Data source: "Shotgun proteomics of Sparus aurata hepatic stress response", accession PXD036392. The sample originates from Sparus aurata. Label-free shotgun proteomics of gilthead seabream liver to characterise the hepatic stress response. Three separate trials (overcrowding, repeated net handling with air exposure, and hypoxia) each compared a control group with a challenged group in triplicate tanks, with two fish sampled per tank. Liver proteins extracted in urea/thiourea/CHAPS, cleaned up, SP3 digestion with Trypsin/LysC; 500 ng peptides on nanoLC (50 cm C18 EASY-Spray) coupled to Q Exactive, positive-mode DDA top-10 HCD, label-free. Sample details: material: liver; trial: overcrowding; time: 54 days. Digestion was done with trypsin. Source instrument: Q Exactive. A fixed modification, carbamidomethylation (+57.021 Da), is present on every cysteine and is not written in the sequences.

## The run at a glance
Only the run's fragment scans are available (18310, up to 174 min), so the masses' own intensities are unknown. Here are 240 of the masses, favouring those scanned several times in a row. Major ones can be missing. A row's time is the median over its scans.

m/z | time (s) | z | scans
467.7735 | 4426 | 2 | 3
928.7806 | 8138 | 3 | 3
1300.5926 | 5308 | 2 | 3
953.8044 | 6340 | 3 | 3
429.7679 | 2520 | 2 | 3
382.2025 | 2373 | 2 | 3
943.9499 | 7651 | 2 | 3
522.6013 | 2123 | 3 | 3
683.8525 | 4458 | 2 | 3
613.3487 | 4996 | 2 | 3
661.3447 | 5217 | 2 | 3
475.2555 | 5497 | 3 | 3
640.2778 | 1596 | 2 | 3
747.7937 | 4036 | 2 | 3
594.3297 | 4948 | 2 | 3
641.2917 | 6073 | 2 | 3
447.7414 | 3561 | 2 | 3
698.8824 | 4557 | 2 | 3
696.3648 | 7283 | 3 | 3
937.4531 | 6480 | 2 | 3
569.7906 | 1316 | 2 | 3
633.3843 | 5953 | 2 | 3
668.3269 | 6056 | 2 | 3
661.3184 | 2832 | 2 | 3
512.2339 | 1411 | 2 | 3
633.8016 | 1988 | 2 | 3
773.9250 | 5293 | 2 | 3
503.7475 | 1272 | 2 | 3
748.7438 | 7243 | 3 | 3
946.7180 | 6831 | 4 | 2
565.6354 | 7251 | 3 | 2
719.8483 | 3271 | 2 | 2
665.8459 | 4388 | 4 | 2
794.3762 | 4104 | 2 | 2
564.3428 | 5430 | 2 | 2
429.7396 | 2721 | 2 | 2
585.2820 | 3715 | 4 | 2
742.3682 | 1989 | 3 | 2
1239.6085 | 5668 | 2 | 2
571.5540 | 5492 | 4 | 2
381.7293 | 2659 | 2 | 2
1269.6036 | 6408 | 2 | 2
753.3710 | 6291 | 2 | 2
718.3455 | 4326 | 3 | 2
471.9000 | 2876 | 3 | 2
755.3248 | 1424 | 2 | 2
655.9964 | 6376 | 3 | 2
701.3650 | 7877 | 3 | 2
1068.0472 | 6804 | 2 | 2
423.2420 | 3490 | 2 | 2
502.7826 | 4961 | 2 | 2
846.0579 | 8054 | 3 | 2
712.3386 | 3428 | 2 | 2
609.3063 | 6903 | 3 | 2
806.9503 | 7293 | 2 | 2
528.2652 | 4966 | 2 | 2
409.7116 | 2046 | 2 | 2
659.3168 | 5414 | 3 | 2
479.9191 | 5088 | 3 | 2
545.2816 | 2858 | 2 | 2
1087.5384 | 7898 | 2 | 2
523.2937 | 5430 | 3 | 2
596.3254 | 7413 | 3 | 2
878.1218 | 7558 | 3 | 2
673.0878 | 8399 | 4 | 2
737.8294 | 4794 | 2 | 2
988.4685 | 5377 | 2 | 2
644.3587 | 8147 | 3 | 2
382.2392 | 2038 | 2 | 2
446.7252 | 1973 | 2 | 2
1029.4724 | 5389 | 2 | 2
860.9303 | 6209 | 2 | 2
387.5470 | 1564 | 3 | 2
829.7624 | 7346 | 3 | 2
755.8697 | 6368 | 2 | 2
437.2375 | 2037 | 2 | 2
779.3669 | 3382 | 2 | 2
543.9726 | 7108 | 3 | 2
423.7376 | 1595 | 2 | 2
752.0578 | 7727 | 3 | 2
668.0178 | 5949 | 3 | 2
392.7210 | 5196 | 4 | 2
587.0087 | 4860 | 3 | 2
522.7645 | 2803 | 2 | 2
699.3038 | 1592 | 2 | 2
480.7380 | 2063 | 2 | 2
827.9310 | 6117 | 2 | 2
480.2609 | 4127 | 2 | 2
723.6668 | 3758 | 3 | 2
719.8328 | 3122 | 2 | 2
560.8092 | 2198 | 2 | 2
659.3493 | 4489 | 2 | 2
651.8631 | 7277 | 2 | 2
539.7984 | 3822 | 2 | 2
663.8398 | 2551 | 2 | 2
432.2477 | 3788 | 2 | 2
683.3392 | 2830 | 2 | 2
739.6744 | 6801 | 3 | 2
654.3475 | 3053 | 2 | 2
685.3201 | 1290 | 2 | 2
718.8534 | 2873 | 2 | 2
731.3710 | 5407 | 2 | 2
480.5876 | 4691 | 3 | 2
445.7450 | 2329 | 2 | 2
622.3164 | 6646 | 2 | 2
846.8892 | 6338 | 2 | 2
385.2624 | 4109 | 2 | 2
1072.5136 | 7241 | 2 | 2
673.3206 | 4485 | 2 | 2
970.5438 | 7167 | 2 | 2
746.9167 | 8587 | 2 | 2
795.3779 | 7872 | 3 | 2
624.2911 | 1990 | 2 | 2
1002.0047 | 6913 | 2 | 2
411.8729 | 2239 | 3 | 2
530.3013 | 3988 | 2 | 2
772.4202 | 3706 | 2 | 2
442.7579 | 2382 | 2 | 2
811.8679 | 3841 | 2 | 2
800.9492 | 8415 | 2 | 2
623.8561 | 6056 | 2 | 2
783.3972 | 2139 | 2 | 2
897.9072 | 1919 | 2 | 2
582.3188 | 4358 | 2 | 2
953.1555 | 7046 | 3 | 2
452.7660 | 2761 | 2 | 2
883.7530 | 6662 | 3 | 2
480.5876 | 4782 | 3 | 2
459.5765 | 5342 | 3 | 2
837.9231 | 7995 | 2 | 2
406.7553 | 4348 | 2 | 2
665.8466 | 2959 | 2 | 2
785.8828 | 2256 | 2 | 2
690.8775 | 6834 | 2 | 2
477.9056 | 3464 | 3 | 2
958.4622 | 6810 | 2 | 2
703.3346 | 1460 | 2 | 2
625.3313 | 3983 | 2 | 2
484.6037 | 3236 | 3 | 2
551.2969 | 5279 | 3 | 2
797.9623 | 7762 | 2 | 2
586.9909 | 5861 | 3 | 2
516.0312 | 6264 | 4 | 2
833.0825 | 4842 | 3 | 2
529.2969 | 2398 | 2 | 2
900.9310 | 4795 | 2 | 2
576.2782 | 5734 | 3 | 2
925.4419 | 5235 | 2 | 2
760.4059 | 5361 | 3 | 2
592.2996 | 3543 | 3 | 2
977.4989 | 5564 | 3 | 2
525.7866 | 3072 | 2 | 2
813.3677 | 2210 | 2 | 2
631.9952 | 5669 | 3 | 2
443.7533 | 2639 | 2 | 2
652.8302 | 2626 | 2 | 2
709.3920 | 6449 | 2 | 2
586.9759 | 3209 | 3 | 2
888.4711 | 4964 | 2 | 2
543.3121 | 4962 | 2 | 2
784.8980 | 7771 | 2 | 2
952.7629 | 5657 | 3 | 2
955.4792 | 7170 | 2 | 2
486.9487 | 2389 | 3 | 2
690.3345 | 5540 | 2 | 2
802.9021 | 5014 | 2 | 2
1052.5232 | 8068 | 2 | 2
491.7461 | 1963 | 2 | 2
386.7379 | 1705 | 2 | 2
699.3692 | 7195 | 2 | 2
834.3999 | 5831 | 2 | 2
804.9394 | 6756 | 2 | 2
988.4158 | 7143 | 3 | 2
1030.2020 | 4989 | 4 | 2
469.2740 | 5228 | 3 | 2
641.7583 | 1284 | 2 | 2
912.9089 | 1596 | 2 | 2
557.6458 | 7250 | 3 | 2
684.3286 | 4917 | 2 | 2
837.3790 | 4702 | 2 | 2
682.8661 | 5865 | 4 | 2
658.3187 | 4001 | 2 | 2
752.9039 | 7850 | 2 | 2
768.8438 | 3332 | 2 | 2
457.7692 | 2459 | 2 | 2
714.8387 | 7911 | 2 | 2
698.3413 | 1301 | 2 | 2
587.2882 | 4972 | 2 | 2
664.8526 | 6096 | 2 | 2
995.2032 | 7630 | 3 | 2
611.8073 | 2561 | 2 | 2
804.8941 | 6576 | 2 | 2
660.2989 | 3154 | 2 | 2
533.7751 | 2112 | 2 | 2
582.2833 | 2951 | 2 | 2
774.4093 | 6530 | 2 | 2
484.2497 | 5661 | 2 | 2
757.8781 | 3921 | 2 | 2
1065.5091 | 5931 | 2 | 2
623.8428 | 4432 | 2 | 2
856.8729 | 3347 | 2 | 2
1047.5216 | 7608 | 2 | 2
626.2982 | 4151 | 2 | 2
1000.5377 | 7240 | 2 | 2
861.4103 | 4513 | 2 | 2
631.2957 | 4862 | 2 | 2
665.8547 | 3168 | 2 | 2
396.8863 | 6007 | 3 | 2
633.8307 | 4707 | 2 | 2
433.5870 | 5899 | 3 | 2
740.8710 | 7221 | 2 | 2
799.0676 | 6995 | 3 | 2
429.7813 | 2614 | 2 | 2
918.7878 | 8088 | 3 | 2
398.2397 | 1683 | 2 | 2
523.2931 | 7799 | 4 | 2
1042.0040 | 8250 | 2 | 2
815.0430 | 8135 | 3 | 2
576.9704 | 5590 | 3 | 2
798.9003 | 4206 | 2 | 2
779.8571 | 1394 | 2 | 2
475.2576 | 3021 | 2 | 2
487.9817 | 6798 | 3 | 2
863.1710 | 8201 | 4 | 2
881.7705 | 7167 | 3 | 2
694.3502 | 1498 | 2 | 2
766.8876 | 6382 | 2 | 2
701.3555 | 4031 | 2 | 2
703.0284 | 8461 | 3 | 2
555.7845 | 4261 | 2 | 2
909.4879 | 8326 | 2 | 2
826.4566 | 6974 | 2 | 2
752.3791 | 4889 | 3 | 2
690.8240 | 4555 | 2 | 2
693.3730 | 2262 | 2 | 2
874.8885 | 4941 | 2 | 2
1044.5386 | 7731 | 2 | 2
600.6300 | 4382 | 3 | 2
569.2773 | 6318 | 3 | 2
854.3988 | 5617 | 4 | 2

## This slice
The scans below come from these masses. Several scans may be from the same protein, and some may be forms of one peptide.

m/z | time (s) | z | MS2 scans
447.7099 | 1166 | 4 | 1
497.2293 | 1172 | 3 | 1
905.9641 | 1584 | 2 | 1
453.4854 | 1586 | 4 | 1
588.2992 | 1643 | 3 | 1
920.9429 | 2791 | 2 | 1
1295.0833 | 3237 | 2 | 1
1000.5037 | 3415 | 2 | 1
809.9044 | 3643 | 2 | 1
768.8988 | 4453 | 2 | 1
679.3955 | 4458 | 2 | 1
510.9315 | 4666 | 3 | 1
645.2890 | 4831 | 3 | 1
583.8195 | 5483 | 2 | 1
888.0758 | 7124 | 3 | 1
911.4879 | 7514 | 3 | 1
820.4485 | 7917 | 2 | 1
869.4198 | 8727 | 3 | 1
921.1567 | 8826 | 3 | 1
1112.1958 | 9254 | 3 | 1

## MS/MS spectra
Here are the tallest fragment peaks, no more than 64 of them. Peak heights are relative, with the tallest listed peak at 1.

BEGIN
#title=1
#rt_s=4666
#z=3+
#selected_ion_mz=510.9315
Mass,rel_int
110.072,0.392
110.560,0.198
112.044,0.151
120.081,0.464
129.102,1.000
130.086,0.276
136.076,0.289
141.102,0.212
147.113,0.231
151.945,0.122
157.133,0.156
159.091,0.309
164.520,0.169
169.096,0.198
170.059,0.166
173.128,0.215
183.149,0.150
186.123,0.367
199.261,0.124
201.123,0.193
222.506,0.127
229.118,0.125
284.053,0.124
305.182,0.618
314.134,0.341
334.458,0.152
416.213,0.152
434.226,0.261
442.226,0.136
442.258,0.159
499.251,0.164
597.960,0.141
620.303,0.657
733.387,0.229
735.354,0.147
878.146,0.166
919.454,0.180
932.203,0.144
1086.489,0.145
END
Top candidate: GKPTDLDAIWEGTK
Certainty: 0.99
Lower-ranked matches: nothing close
Labelled peaks: 129.102 (y1-H2O); 130.086 (y1-NH3); 147.113 (y1); 159.091 (W immonium); 169.096 (b2-NH3); 186.123 (b2); 305.182 (y3); 314.134 (internal-PTD); 416.213 (y4-H2O); 434.226 (y4); 499.251 (b5); 620.303 (y5); 733.387 (y6); 919.454 (y8)

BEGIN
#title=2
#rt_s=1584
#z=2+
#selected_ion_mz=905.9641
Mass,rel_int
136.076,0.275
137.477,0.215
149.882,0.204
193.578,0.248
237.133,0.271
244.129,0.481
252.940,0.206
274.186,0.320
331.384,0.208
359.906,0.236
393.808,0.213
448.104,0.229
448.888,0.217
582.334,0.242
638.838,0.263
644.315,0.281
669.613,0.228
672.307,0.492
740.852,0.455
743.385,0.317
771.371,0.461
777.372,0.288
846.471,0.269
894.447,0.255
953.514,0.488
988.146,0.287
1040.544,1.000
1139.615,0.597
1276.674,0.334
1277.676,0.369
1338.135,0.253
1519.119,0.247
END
Top candidate: SGVYQHVSGSQVGGHAIK
Certainty: 0.90
Lower-ranked matches: nothing close
Labelled peaks: 136.076 (Y immonium); 237.133 (internal-HV); 244.129 (b3); 582.334 (y6); 638.838 (y13++); 644.315 (a6); 672.307 (b6); 740.852 (b15++); 743.385 (a7); 771.371 (b7); 953.514 (y10); 1040.544 (y11); 1139.615 (y12); 1276.674 (y13); 1277.676 (y13 isotope)

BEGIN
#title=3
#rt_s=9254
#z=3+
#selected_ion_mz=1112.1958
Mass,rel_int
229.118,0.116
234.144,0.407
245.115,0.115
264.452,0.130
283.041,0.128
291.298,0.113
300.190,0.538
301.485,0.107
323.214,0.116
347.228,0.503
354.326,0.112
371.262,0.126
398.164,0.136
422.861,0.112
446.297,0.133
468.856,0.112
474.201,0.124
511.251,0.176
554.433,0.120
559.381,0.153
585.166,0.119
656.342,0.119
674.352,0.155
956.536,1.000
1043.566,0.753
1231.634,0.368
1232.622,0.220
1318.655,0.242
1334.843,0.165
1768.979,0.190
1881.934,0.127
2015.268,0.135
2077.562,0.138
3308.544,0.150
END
Top candidate: SVLVSMGMVDAFDIAMSDFSGMSPANDLVLSK
Certainty: 0.90
Lower-ranked matches: nothing close
Labelled peaks: 229.118 (internal-DI); 234.144 (y2); 300.190 (b3); 347.228 (y3); 398.164 (internal-PAND); 446.297 (y4); 511.251 (internal-PANDL); 559.381 (y5); 656.342 (b7-H2O); 674.352 (b7); 956.536 (y9); 1043.566 (y10); 1231.634 (y12); 1318.655 (y13)

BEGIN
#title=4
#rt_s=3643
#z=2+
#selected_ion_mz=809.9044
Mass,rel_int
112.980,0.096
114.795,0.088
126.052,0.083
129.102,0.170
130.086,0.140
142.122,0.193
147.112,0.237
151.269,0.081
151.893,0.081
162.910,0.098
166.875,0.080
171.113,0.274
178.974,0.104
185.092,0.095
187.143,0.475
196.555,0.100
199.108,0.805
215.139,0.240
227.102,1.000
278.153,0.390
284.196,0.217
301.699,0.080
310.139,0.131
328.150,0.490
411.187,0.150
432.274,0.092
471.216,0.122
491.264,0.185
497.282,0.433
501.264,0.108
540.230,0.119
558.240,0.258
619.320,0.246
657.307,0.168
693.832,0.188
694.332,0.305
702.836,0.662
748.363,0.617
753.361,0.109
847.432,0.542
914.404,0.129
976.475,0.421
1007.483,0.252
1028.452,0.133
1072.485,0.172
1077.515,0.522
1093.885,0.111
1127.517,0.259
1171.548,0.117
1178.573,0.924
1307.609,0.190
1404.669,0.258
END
Top candidate: ITPETTEVEQNVMK
Certainty: 0.99
Lower-ranked matches: nothing close
Labelled peaks: 129.102 (y1-H2O); 130.086 (y1-NH3); 147.112 (y1); 171.113 (internal-TP-CO); 187.143 (a2); 199.108 (internal-TP); 215.139 (b2); 227.102 (internal-PE); 278.153 (y2); 284.196 (a3); 310.139 (internal-TPE-H2O); 328.150 (internal-TPE); 471.216 (internal-VEQN); 491.264 (y4); 558.240 (internal-PETTE); 619.320 (y5); 657.307 (internal-PETTEV); 693.832 (y12-H2O++); 694.332 (y12-H2O++ isotope); 702.836 (y12++); 748.363 (y6); 753.361 (y13++); 847.432 (y7); 976.475 (y8); 1077.515 (y9); 1178.573 (y10); 1307.609 (y11); 1404.669 (y12)

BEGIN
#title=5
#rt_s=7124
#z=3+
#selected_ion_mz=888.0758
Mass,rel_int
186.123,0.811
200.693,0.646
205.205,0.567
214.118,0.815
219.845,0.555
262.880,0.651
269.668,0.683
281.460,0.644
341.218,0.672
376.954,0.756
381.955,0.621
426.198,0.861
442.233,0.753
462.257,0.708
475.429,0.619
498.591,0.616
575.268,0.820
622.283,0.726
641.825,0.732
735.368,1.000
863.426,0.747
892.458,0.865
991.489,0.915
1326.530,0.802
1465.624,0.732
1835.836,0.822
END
Top candidate: PMLCGGTSEPAAADAEIQQLCDTVK
Certainty: 0.60
Lower-ranked matches: none of these (confidence 0.40)
Labelled peaks: 214.118 (internal-AAA); 426.198 (internal-PAAAD); 462.257 (y4); 622.283 (y5); 735.368 (y6); 863.426 (y7); 991.489 (y8)

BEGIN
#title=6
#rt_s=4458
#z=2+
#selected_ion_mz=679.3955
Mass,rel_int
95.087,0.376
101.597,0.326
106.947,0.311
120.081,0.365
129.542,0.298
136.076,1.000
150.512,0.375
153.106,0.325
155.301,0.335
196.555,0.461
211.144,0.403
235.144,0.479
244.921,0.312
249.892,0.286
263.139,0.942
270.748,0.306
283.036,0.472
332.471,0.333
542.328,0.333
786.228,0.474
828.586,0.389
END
Top candidate: VYIIQAQGLQPK
Certainty: 0.60
Lower-ranked matches: none of these (confidence 0.40)
Labelled peaks: 136.076 (Y immonium); 235.144 (a2); 263.139 (b2); 542.328 (y5)

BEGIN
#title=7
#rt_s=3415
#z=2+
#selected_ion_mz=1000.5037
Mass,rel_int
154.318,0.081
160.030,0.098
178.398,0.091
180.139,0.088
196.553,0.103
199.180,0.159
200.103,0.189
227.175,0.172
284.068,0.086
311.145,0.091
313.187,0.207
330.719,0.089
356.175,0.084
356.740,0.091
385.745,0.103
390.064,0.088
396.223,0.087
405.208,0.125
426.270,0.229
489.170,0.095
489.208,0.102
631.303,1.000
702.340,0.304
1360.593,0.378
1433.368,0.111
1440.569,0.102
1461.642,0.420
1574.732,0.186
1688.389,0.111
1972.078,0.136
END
Top candidate: ILAQLTGTENEQAPENSGK
Certainty: 0.90
Lower-ranked matches: nothing close
Labelled peaks: 199.180 (a2); 200.103 (internal-AQ); 227.175 (b2); 313.187 (internal-LAQ); 405.208 (y4); 426.270 (b4); 631.303 (y6); 702.340 (y7); 1360.593 (y13); 1461.642 (y14); 1574.732 (y15)

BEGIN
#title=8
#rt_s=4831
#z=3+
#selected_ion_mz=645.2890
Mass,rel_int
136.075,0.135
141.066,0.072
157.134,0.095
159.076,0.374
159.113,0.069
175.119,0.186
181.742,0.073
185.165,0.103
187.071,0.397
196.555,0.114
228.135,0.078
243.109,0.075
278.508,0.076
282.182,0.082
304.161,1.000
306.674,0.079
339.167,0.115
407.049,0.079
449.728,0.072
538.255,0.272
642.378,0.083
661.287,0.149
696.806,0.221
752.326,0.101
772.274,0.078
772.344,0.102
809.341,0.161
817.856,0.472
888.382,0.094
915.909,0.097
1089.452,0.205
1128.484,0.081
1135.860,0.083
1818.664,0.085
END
Top candidate: DALNQAMDEELERDER
Certainty: 0.90
Lower-ranked matches: nothing close
Labelled peaks: 159.076 (a2); 175.119 (y1); 187.071 (b2); 228.135 (internal-LN); 243.109 (internal-NQ); 304.161 (y2); 538.255 (y8++); 661.287 (y10++); 696.806 (y11++); 752.326 (y12-NH3++); 809.341 (y13-NH3++); 817.856 (y13++)

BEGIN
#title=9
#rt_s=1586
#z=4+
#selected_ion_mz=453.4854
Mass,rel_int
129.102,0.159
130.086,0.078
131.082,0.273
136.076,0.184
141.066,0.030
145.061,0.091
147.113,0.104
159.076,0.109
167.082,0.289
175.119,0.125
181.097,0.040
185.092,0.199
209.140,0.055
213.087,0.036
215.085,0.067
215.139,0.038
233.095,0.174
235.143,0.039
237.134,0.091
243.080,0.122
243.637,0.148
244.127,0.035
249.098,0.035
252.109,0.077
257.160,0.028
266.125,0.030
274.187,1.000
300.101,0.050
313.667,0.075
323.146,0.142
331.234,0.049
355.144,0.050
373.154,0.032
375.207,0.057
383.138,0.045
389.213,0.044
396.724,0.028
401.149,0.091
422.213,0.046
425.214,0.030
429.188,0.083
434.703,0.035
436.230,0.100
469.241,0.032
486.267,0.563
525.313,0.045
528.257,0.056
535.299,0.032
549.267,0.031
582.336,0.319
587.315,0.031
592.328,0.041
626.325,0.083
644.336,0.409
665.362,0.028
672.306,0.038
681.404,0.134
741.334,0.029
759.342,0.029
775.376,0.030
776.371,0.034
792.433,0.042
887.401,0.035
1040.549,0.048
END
The same neutral mass as scan 2, in a different charge state and at about the same time. Shared peaks include that scan's b3, b6, y6 and y11.
Top candidate: SGVYQHVSGSQVGGHAIK
Certainty: 0.99
Lower-ranked matches: nothing close
Labelled peaks: 129.102 (y1-H2O); 130.086 (y1-NH3); 136.076 (Y immonium); 145.061 (b2); 147.113 (y1); 244.127 (b3); 331.234 (y3); 396.724 (y8-NH3++); 525.313 (y5); 582.336 (y6); 672.306 (b6); 681.404 (y7); 776.371 (b16++); 792.433 (y8-NH3); 1040.549 (y11)
Looks chimeric with: EMGTPDVR/2 at m/z 452.71, with 175.119 (y1); 274.187 (y2); 389.213 (y3); 486.267 (y4); 587.315 (y5); 644.336 (y6); 775.376 (y7)

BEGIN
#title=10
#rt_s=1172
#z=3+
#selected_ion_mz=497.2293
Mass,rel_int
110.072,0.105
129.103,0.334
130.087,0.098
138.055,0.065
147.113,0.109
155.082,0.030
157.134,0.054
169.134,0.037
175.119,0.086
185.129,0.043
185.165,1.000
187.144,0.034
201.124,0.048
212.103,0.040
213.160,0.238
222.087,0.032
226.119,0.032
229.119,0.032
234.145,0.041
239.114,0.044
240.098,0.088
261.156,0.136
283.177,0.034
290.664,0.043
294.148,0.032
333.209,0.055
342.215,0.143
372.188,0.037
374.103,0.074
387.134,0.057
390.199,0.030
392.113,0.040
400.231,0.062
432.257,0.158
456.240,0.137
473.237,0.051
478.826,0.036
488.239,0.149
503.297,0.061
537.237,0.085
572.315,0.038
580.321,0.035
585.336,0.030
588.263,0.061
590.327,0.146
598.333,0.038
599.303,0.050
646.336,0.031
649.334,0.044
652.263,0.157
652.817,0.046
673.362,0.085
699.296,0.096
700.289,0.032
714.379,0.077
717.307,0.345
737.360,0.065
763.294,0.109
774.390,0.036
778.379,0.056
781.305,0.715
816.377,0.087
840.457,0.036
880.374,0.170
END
Top candidate: not identified

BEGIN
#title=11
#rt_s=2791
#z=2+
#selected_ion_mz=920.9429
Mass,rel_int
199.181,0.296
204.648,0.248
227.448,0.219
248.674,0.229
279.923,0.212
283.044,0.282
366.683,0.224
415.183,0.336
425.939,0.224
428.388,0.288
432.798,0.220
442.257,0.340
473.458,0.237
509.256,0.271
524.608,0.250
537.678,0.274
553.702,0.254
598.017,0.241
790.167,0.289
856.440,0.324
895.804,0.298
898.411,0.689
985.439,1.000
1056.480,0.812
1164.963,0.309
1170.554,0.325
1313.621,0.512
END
Top candidate: LLDGEGSLASGTGSSTSSSK
Certainty: 0.90
Lower-ranked matches: nothing close
Labelled peaks: 199.181 (a2); 415.183 (internal-LDGE); 509.256 (y5); 856.440 (b9); 898.411 (y10); 985.439 (y11); 1056.480 (y12); 1313.621 (y15)

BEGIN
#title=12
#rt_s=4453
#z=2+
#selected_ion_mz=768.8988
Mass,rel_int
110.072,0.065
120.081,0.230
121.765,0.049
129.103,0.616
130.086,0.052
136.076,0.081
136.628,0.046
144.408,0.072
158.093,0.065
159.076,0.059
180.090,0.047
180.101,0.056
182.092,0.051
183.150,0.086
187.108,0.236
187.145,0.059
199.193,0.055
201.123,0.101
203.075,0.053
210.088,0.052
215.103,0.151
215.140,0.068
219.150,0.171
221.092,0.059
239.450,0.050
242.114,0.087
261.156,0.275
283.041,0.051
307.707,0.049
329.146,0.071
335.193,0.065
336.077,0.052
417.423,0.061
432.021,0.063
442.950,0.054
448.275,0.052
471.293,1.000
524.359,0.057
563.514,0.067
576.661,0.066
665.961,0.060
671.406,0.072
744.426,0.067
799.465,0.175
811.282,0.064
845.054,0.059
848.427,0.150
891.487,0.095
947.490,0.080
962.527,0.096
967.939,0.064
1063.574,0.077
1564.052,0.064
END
Top candidate: DVTGTTYGASIPLNK
Certainty: 0.99
Lower-ranked matches: nothing close
Labelled peaks: 129.103 (y1-H2O); 130.086 (y1-NH3); 136.076 (Y immonium); 187.108 (a2); 215.103 (b2); 261.156 (y2); 471.293 (y4); 671.406 (y6); 799.465 (y8); 962.527 (y9); 1063.574 (y10)

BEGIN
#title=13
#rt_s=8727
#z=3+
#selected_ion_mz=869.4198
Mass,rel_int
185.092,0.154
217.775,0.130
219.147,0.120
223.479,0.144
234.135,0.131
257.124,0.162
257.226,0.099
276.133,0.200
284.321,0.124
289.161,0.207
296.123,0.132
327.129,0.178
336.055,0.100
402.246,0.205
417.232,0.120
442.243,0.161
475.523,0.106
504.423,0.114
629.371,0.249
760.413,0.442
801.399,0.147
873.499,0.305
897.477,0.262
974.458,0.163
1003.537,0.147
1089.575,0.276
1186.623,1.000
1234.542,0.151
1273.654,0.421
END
Top candidate: VFQQLAGDDMEVSPSELMNILNR
Certainty: 0.90
Lower-ranked matches: nothing close
Labelled peaks: 185.092 (internal-SP); 219.147 (a2); 257.124 (internal-QQ); 276.133 (internal-FQ); 289.161 (y2); 402.246 (y3); 629.371 (y5); 760.413 (y6); 873.499 (y7); 974.458 (b9); 1089.575 (y9); 1186.623 (y10); 1234.542 (b11); 1273.654 (y11)

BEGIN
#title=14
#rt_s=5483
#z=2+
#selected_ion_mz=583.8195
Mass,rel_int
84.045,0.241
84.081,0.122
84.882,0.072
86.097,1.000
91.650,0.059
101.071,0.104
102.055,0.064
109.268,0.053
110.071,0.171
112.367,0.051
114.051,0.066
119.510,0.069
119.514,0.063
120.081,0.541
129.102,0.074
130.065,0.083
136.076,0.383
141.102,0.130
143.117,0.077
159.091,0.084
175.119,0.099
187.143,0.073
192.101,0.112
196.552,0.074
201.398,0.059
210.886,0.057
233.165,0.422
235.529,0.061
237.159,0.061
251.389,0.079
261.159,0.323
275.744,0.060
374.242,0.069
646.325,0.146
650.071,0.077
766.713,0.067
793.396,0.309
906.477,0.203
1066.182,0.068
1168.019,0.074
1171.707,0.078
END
Top candidate: FLLFTQQNR
Certainty: 0.98
Lower-ranked matches: nothing close
Labelled peaks: 84.045 (Q-NH3 immonium); 86.097 (L/I immonium); 101.071 (Q immonium); 120.081 (F immonium); 175.119 (y1); 233.165 (a2); 261.159 (b2); 374.242 (b3); 646.325 (y5); 793.396 (y6); 906.477 (y7)

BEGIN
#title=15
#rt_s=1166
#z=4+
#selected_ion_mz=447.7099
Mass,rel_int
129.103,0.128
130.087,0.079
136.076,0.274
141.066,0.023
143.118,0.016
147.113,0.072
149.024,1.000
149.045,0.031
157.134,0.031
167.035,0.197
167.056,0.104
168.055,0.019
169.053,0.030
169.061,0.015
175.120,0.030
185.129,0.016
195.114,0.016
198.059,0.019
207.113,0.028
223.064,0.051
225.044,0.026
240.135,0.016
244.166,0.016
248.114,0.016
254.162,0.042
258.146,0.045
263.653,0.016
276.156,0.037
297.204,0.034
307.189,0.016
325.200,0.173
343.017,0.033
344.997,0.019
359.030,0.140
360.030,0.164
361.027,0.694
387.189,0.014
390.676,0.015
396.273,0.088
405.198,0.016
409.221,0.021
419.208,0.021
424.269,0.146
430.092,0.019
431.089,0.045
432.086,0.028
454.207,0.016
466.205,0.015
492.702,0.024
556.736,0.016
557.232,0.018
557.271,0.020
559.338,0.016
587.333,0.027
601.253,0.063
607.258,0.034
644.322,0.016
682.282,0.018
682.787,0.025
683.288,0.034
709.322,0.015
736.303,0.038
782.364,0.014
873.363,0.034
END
Top candidate: RPAVYAEQHESDEEK
Certainty: 0.99
Lower-ranked matches: nothing close
Labelled peaks: 129.103 (y1-H2O); 130.087 (y1-NH3); 136.076 (Y immonium); 147.113 (y1); 254.162 (b2); 258.146 (y2-H2O); 276.156 (y2); 297.204 (a3); 307.189 (b3-H2O); 325.200 (b3); 387.189 (y3-H2O); 396.273 (a4); 405.198 (y3); 424.269 (b4); 466.205 (internal-AEQH); 492.702 (y8-NH3++); 556.736 (y9-H2O++); 557.232 (y9-H2O++ isotope); 559.338 (a5); 587.333 (b5); 601.253 (y10++); 607.258 (y5); 682.787 (y11++); 683.288 (y11++ isotope); 736.303 (y6); 873.363 (y7)

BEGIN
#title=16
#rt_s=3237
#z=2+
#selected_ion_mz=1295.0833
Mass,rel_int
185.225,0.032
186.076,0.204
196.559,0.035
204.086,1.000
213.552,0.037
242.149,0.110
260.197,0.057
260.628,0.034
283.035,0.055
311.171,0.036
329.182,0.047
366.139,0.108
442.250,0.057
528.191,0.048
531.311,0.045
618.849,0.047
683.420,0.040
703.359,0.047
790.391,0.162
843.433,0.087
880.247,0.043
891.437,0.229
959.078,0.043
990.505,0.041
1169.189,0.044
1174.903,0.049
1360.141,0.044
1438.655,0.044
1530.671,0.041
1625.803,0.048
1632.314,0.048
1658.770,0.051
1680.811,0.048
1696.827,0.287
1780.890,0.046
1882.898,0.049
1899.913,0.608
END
Top candidate: IQSYTN[+892.3172]VTSGDAEALK
Certainty: 0.90
Lower-ranked matches: nothing close
Labelled peaks: 186.076 (ox HexNAc-H2O); 204.086 (ox HexNAc); 242.149 (b2); 260.197 (y2); 311.171 (b3-H2O); 329.182 (b3); 366.139 (ox HexHexNAc); 528.191 (ox Hex2HexNAc); 531.311 (y5); 703.359 (y7); 790.391 (y8); 891.437 (y9); 990.505 (y10); 1438.655 (y14-NH3); 1696.827 (Y0); 1899.913 (Y1)

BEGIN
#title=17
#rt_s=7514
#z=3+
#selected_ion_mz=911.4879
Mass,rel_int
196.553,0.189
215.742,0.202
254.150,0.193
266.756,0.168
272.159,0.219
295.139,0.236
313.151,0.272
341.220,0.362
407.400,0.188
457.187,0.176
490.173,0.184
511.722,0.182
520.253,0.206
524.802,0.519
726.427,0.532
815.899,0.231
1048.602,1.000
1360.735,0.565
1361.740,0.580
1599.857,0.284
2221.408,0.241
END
Top candidate: VATIPSASSAFTPAAPSQPPQPPFPLR
Certainty: 0.60
Lower-ranked matches: none of these (confidence 0.40)
Labelled peaks: 254.150 (b3-H2O); 272.159 (b3); 295.139 (internal-PSQ-H2O); 313.151 (internal-PSQ); 524.802 (y9++); 726.427 (y6); 1048.602 (y9); 1360.735 (y12); 1361.740 (y12 isotope); 1599.857 (y15)

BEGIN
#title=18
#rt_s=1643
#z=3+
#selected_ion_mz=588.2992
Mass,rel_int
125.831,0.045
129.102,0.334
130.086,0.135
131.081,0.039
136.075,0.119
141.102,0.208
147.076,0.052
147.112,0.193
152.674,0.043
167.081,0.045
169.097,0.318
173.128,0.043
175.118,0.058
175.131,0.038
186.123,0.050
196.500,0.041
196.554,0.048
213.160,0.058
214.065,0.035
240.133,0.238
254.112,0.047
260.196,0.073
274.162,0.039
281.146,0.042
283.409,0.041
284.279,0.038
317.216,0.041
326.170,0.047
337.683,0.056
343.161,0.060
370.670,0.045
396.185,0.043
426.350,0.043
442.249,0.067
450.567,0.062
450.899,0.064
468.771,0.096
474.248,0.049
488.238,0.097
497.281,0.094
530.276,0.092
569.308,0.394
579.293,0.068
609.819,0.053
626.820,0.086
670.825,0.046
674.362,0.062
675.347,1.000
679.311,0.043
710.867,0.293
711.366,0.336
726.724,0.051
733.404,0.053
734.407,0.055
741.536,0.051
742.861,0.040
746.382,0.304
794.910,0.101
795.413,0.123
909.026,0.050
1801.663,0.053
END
Top candidate: SSPAAPDSNSVPRPAPGR
Certainty: 0.99
Lower-ranked matches: nothing close
Labelled peaks: 141.102 (internal-PA-CO); 147.076 (a2); 169.097 (internal-PA); 175.118 (y1); 240.133 (internal-PAA); 254.112 (b3-H2O); 343.161 (b4); 396.185 (b5-H2O); 468.771 (y9++); 497.281 (y5); 530.276 (y16+++); 569.308 (y11++); 626.820 (y12++); 675.347 (y13++); 710.867 (y14++); 711.366 (y14++ isotope); 733.404 (y7-NH3); 746.382 (y15++); 794.910 (y16++); 795.413 (y16++ isotope)

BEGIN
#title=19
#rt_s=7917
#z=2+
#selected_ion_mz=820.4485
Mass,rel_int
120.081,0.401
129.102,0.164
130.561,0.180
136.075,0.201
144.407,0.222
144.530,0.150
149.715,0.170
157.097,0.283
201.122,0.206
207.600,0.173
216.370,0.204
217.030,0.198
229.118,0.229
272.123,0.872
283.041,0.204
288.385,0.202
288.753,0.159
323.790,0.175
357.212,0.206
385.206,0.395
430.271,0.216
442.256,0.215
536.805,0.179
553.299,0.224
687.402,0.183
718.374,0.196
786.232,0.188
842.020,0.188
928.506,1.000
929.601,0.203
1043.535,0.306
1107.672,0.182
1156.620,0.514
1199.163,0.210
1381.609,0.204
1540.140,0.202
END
Top candidate: GVDIVLDPLGGLDTQK
Certainty: 0.90
Lower-ranked matches: nothing close
Labelled peaks: 129.102 (a2); 157.097 (b2); 272.123 (b3); 357.212 (a4); 385.206 (b4); 553.299 (internal-PLGGLD); 718.374 (y7); 928.506 (y9); 1043.535 (y10); 1156.620 (y11)

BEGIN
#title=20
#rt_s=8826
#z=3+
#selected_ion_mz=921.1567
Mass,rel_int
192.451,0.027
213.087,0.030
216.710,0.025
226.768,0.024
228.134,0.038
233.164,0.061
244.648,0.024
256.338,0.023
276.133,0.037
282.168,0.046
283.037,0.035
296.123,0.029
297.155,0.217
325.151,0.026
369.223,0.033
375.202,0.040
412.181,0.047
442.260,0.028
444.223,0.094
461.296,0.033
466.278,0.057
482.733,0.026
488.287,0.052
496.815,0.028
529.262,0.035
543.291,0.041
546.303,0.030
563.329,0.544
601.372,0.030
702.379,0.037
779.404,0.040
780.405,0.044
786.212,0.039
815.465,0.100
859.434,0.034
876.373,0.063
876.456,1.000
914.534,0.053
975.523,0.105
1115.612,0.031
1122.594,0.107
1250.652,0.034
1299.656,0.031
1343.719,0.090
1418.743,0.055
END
Top candidate: FIGGIIDVVSNIDPAQFVPSEPPPPR
Certainty: 0.99
Lower-ranked matches: nothing close
Labelled peaks: 213.087 (internal-DP); 228.134 (internal-NI); 233.164 (a2); 276.133 (internal-QF); 282.168 (y5++); 297.155 (internal-PAQ); 369.223 (y3); 375.202 (b4); 412.181 (internal-DPAQ); 444.223 (internal-PAQF); 466.278 (y4); 488.287 (b5); 543.291 (internal-PAQFV); 546.303 (y5-NH3); 563.329 (y5); 601.372 (b6); 779.404 (y7); 815.465 (b8); 859.434 (y8-NH3); 876.456 (y8); 914.534 (b9); 975.523 (y9); 1115.612 (b11); 1122.594 (y10); 1250.652 (y11); 1343.719 (b13); 1418.743 (y13)

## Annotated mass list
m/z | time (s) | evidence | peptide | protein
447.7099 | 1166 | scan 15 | RPAVYAEQHESDEEK | capns1a
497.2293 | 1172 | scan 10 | no label | -
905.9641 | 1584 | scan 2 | SGVYQHVSGSQVGGHAIK | CTSB
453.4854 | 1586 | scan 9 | SGVYQHVSGSQVGGHAIK | CTSB
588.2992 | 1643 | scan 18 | SSPAAPDSNSVPRPAPGR | PDLIM5
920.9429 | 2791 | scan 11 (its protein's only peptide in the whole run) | LLDGEGSLASGTGSSTSSSK | krt94 (or a close relative) (rests on one peptide)
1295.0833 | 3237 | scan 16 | IQSYTN[+892.3172]VTSGDAEALK | Si:dkey-267n13.1 (A0A671UJQ7)
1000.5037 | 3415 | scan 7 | ILAQLTGTENEQAPENSGK | PDLIM5
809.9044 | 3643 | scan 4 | ITPETTEVEQNVMK | Si:dkey-267n13.1 (A0A671UJQ7)
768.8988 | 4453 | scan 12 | DVTGTTYGASIPLNK | SUOX
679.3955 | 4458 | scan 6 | VYIIQAQGLQPK (uncertain) | DYSF, if the peptide is right
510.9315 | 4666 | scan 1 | GKPTDLDAIWEGTK | PNLIPRP2
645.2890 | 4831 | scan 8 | DALNQAMDEELERDER | PDHB
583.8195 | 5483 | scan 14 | FLLFTQQNR | PNLIPRP2
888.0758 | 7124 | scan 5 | PMLCGGTSEPAAADAEIQQLCDTVK (uncertain) | Cystatin-B (A0A671WCN9), if the peptide is right
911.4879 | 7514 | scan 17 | VATIPSASSAFTPAAPSQPPQPPFPLR (uncertain) | PDLIM5, if the peptide is right
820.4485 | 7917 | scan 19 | GVDIVLDPLGGLDTQK | VAT1
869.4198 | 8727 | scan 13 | VFQQLAGDDMEVSPSELMNILNR | capns1a
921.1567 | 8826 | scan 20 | FIGGIIDVVSNIDPAQFVPSEPPPPR | capns1a
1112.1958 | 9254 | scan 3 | SVLVSMGMVDAFDIAMSDFSGMSPANDLVLSK | Serpin B6 (A0A671Z396)

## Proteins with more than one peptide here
- Scans 1 and 14: 2 peptides of Triacylglycerol lipase (PNLIPRP2, A0A671UH29). These scans cover residues 65-73 and 266-279 of its 476 residues.
- Scans 4 and 16: 2 peptides of Si:dkey-267n13.1 (zgc:110239, A0A671UJQ7). These scans cover residues 88-101 and 443-458 of its 553 residues.
- Scans 7 and 18: 2 peptides of PDZ and LIM domain 5b (PDLIM5, A0A671XU18). These scans cover residues 179-196 and 309-327 of its 628 residues. Scan 17 may belong here too.
- Scans 13, 15 and 20: 3 peptides of Calpain small 1a (capns1a, U5YQT2). These scans cover residues 7-47 and 52-74 of its 216 residues.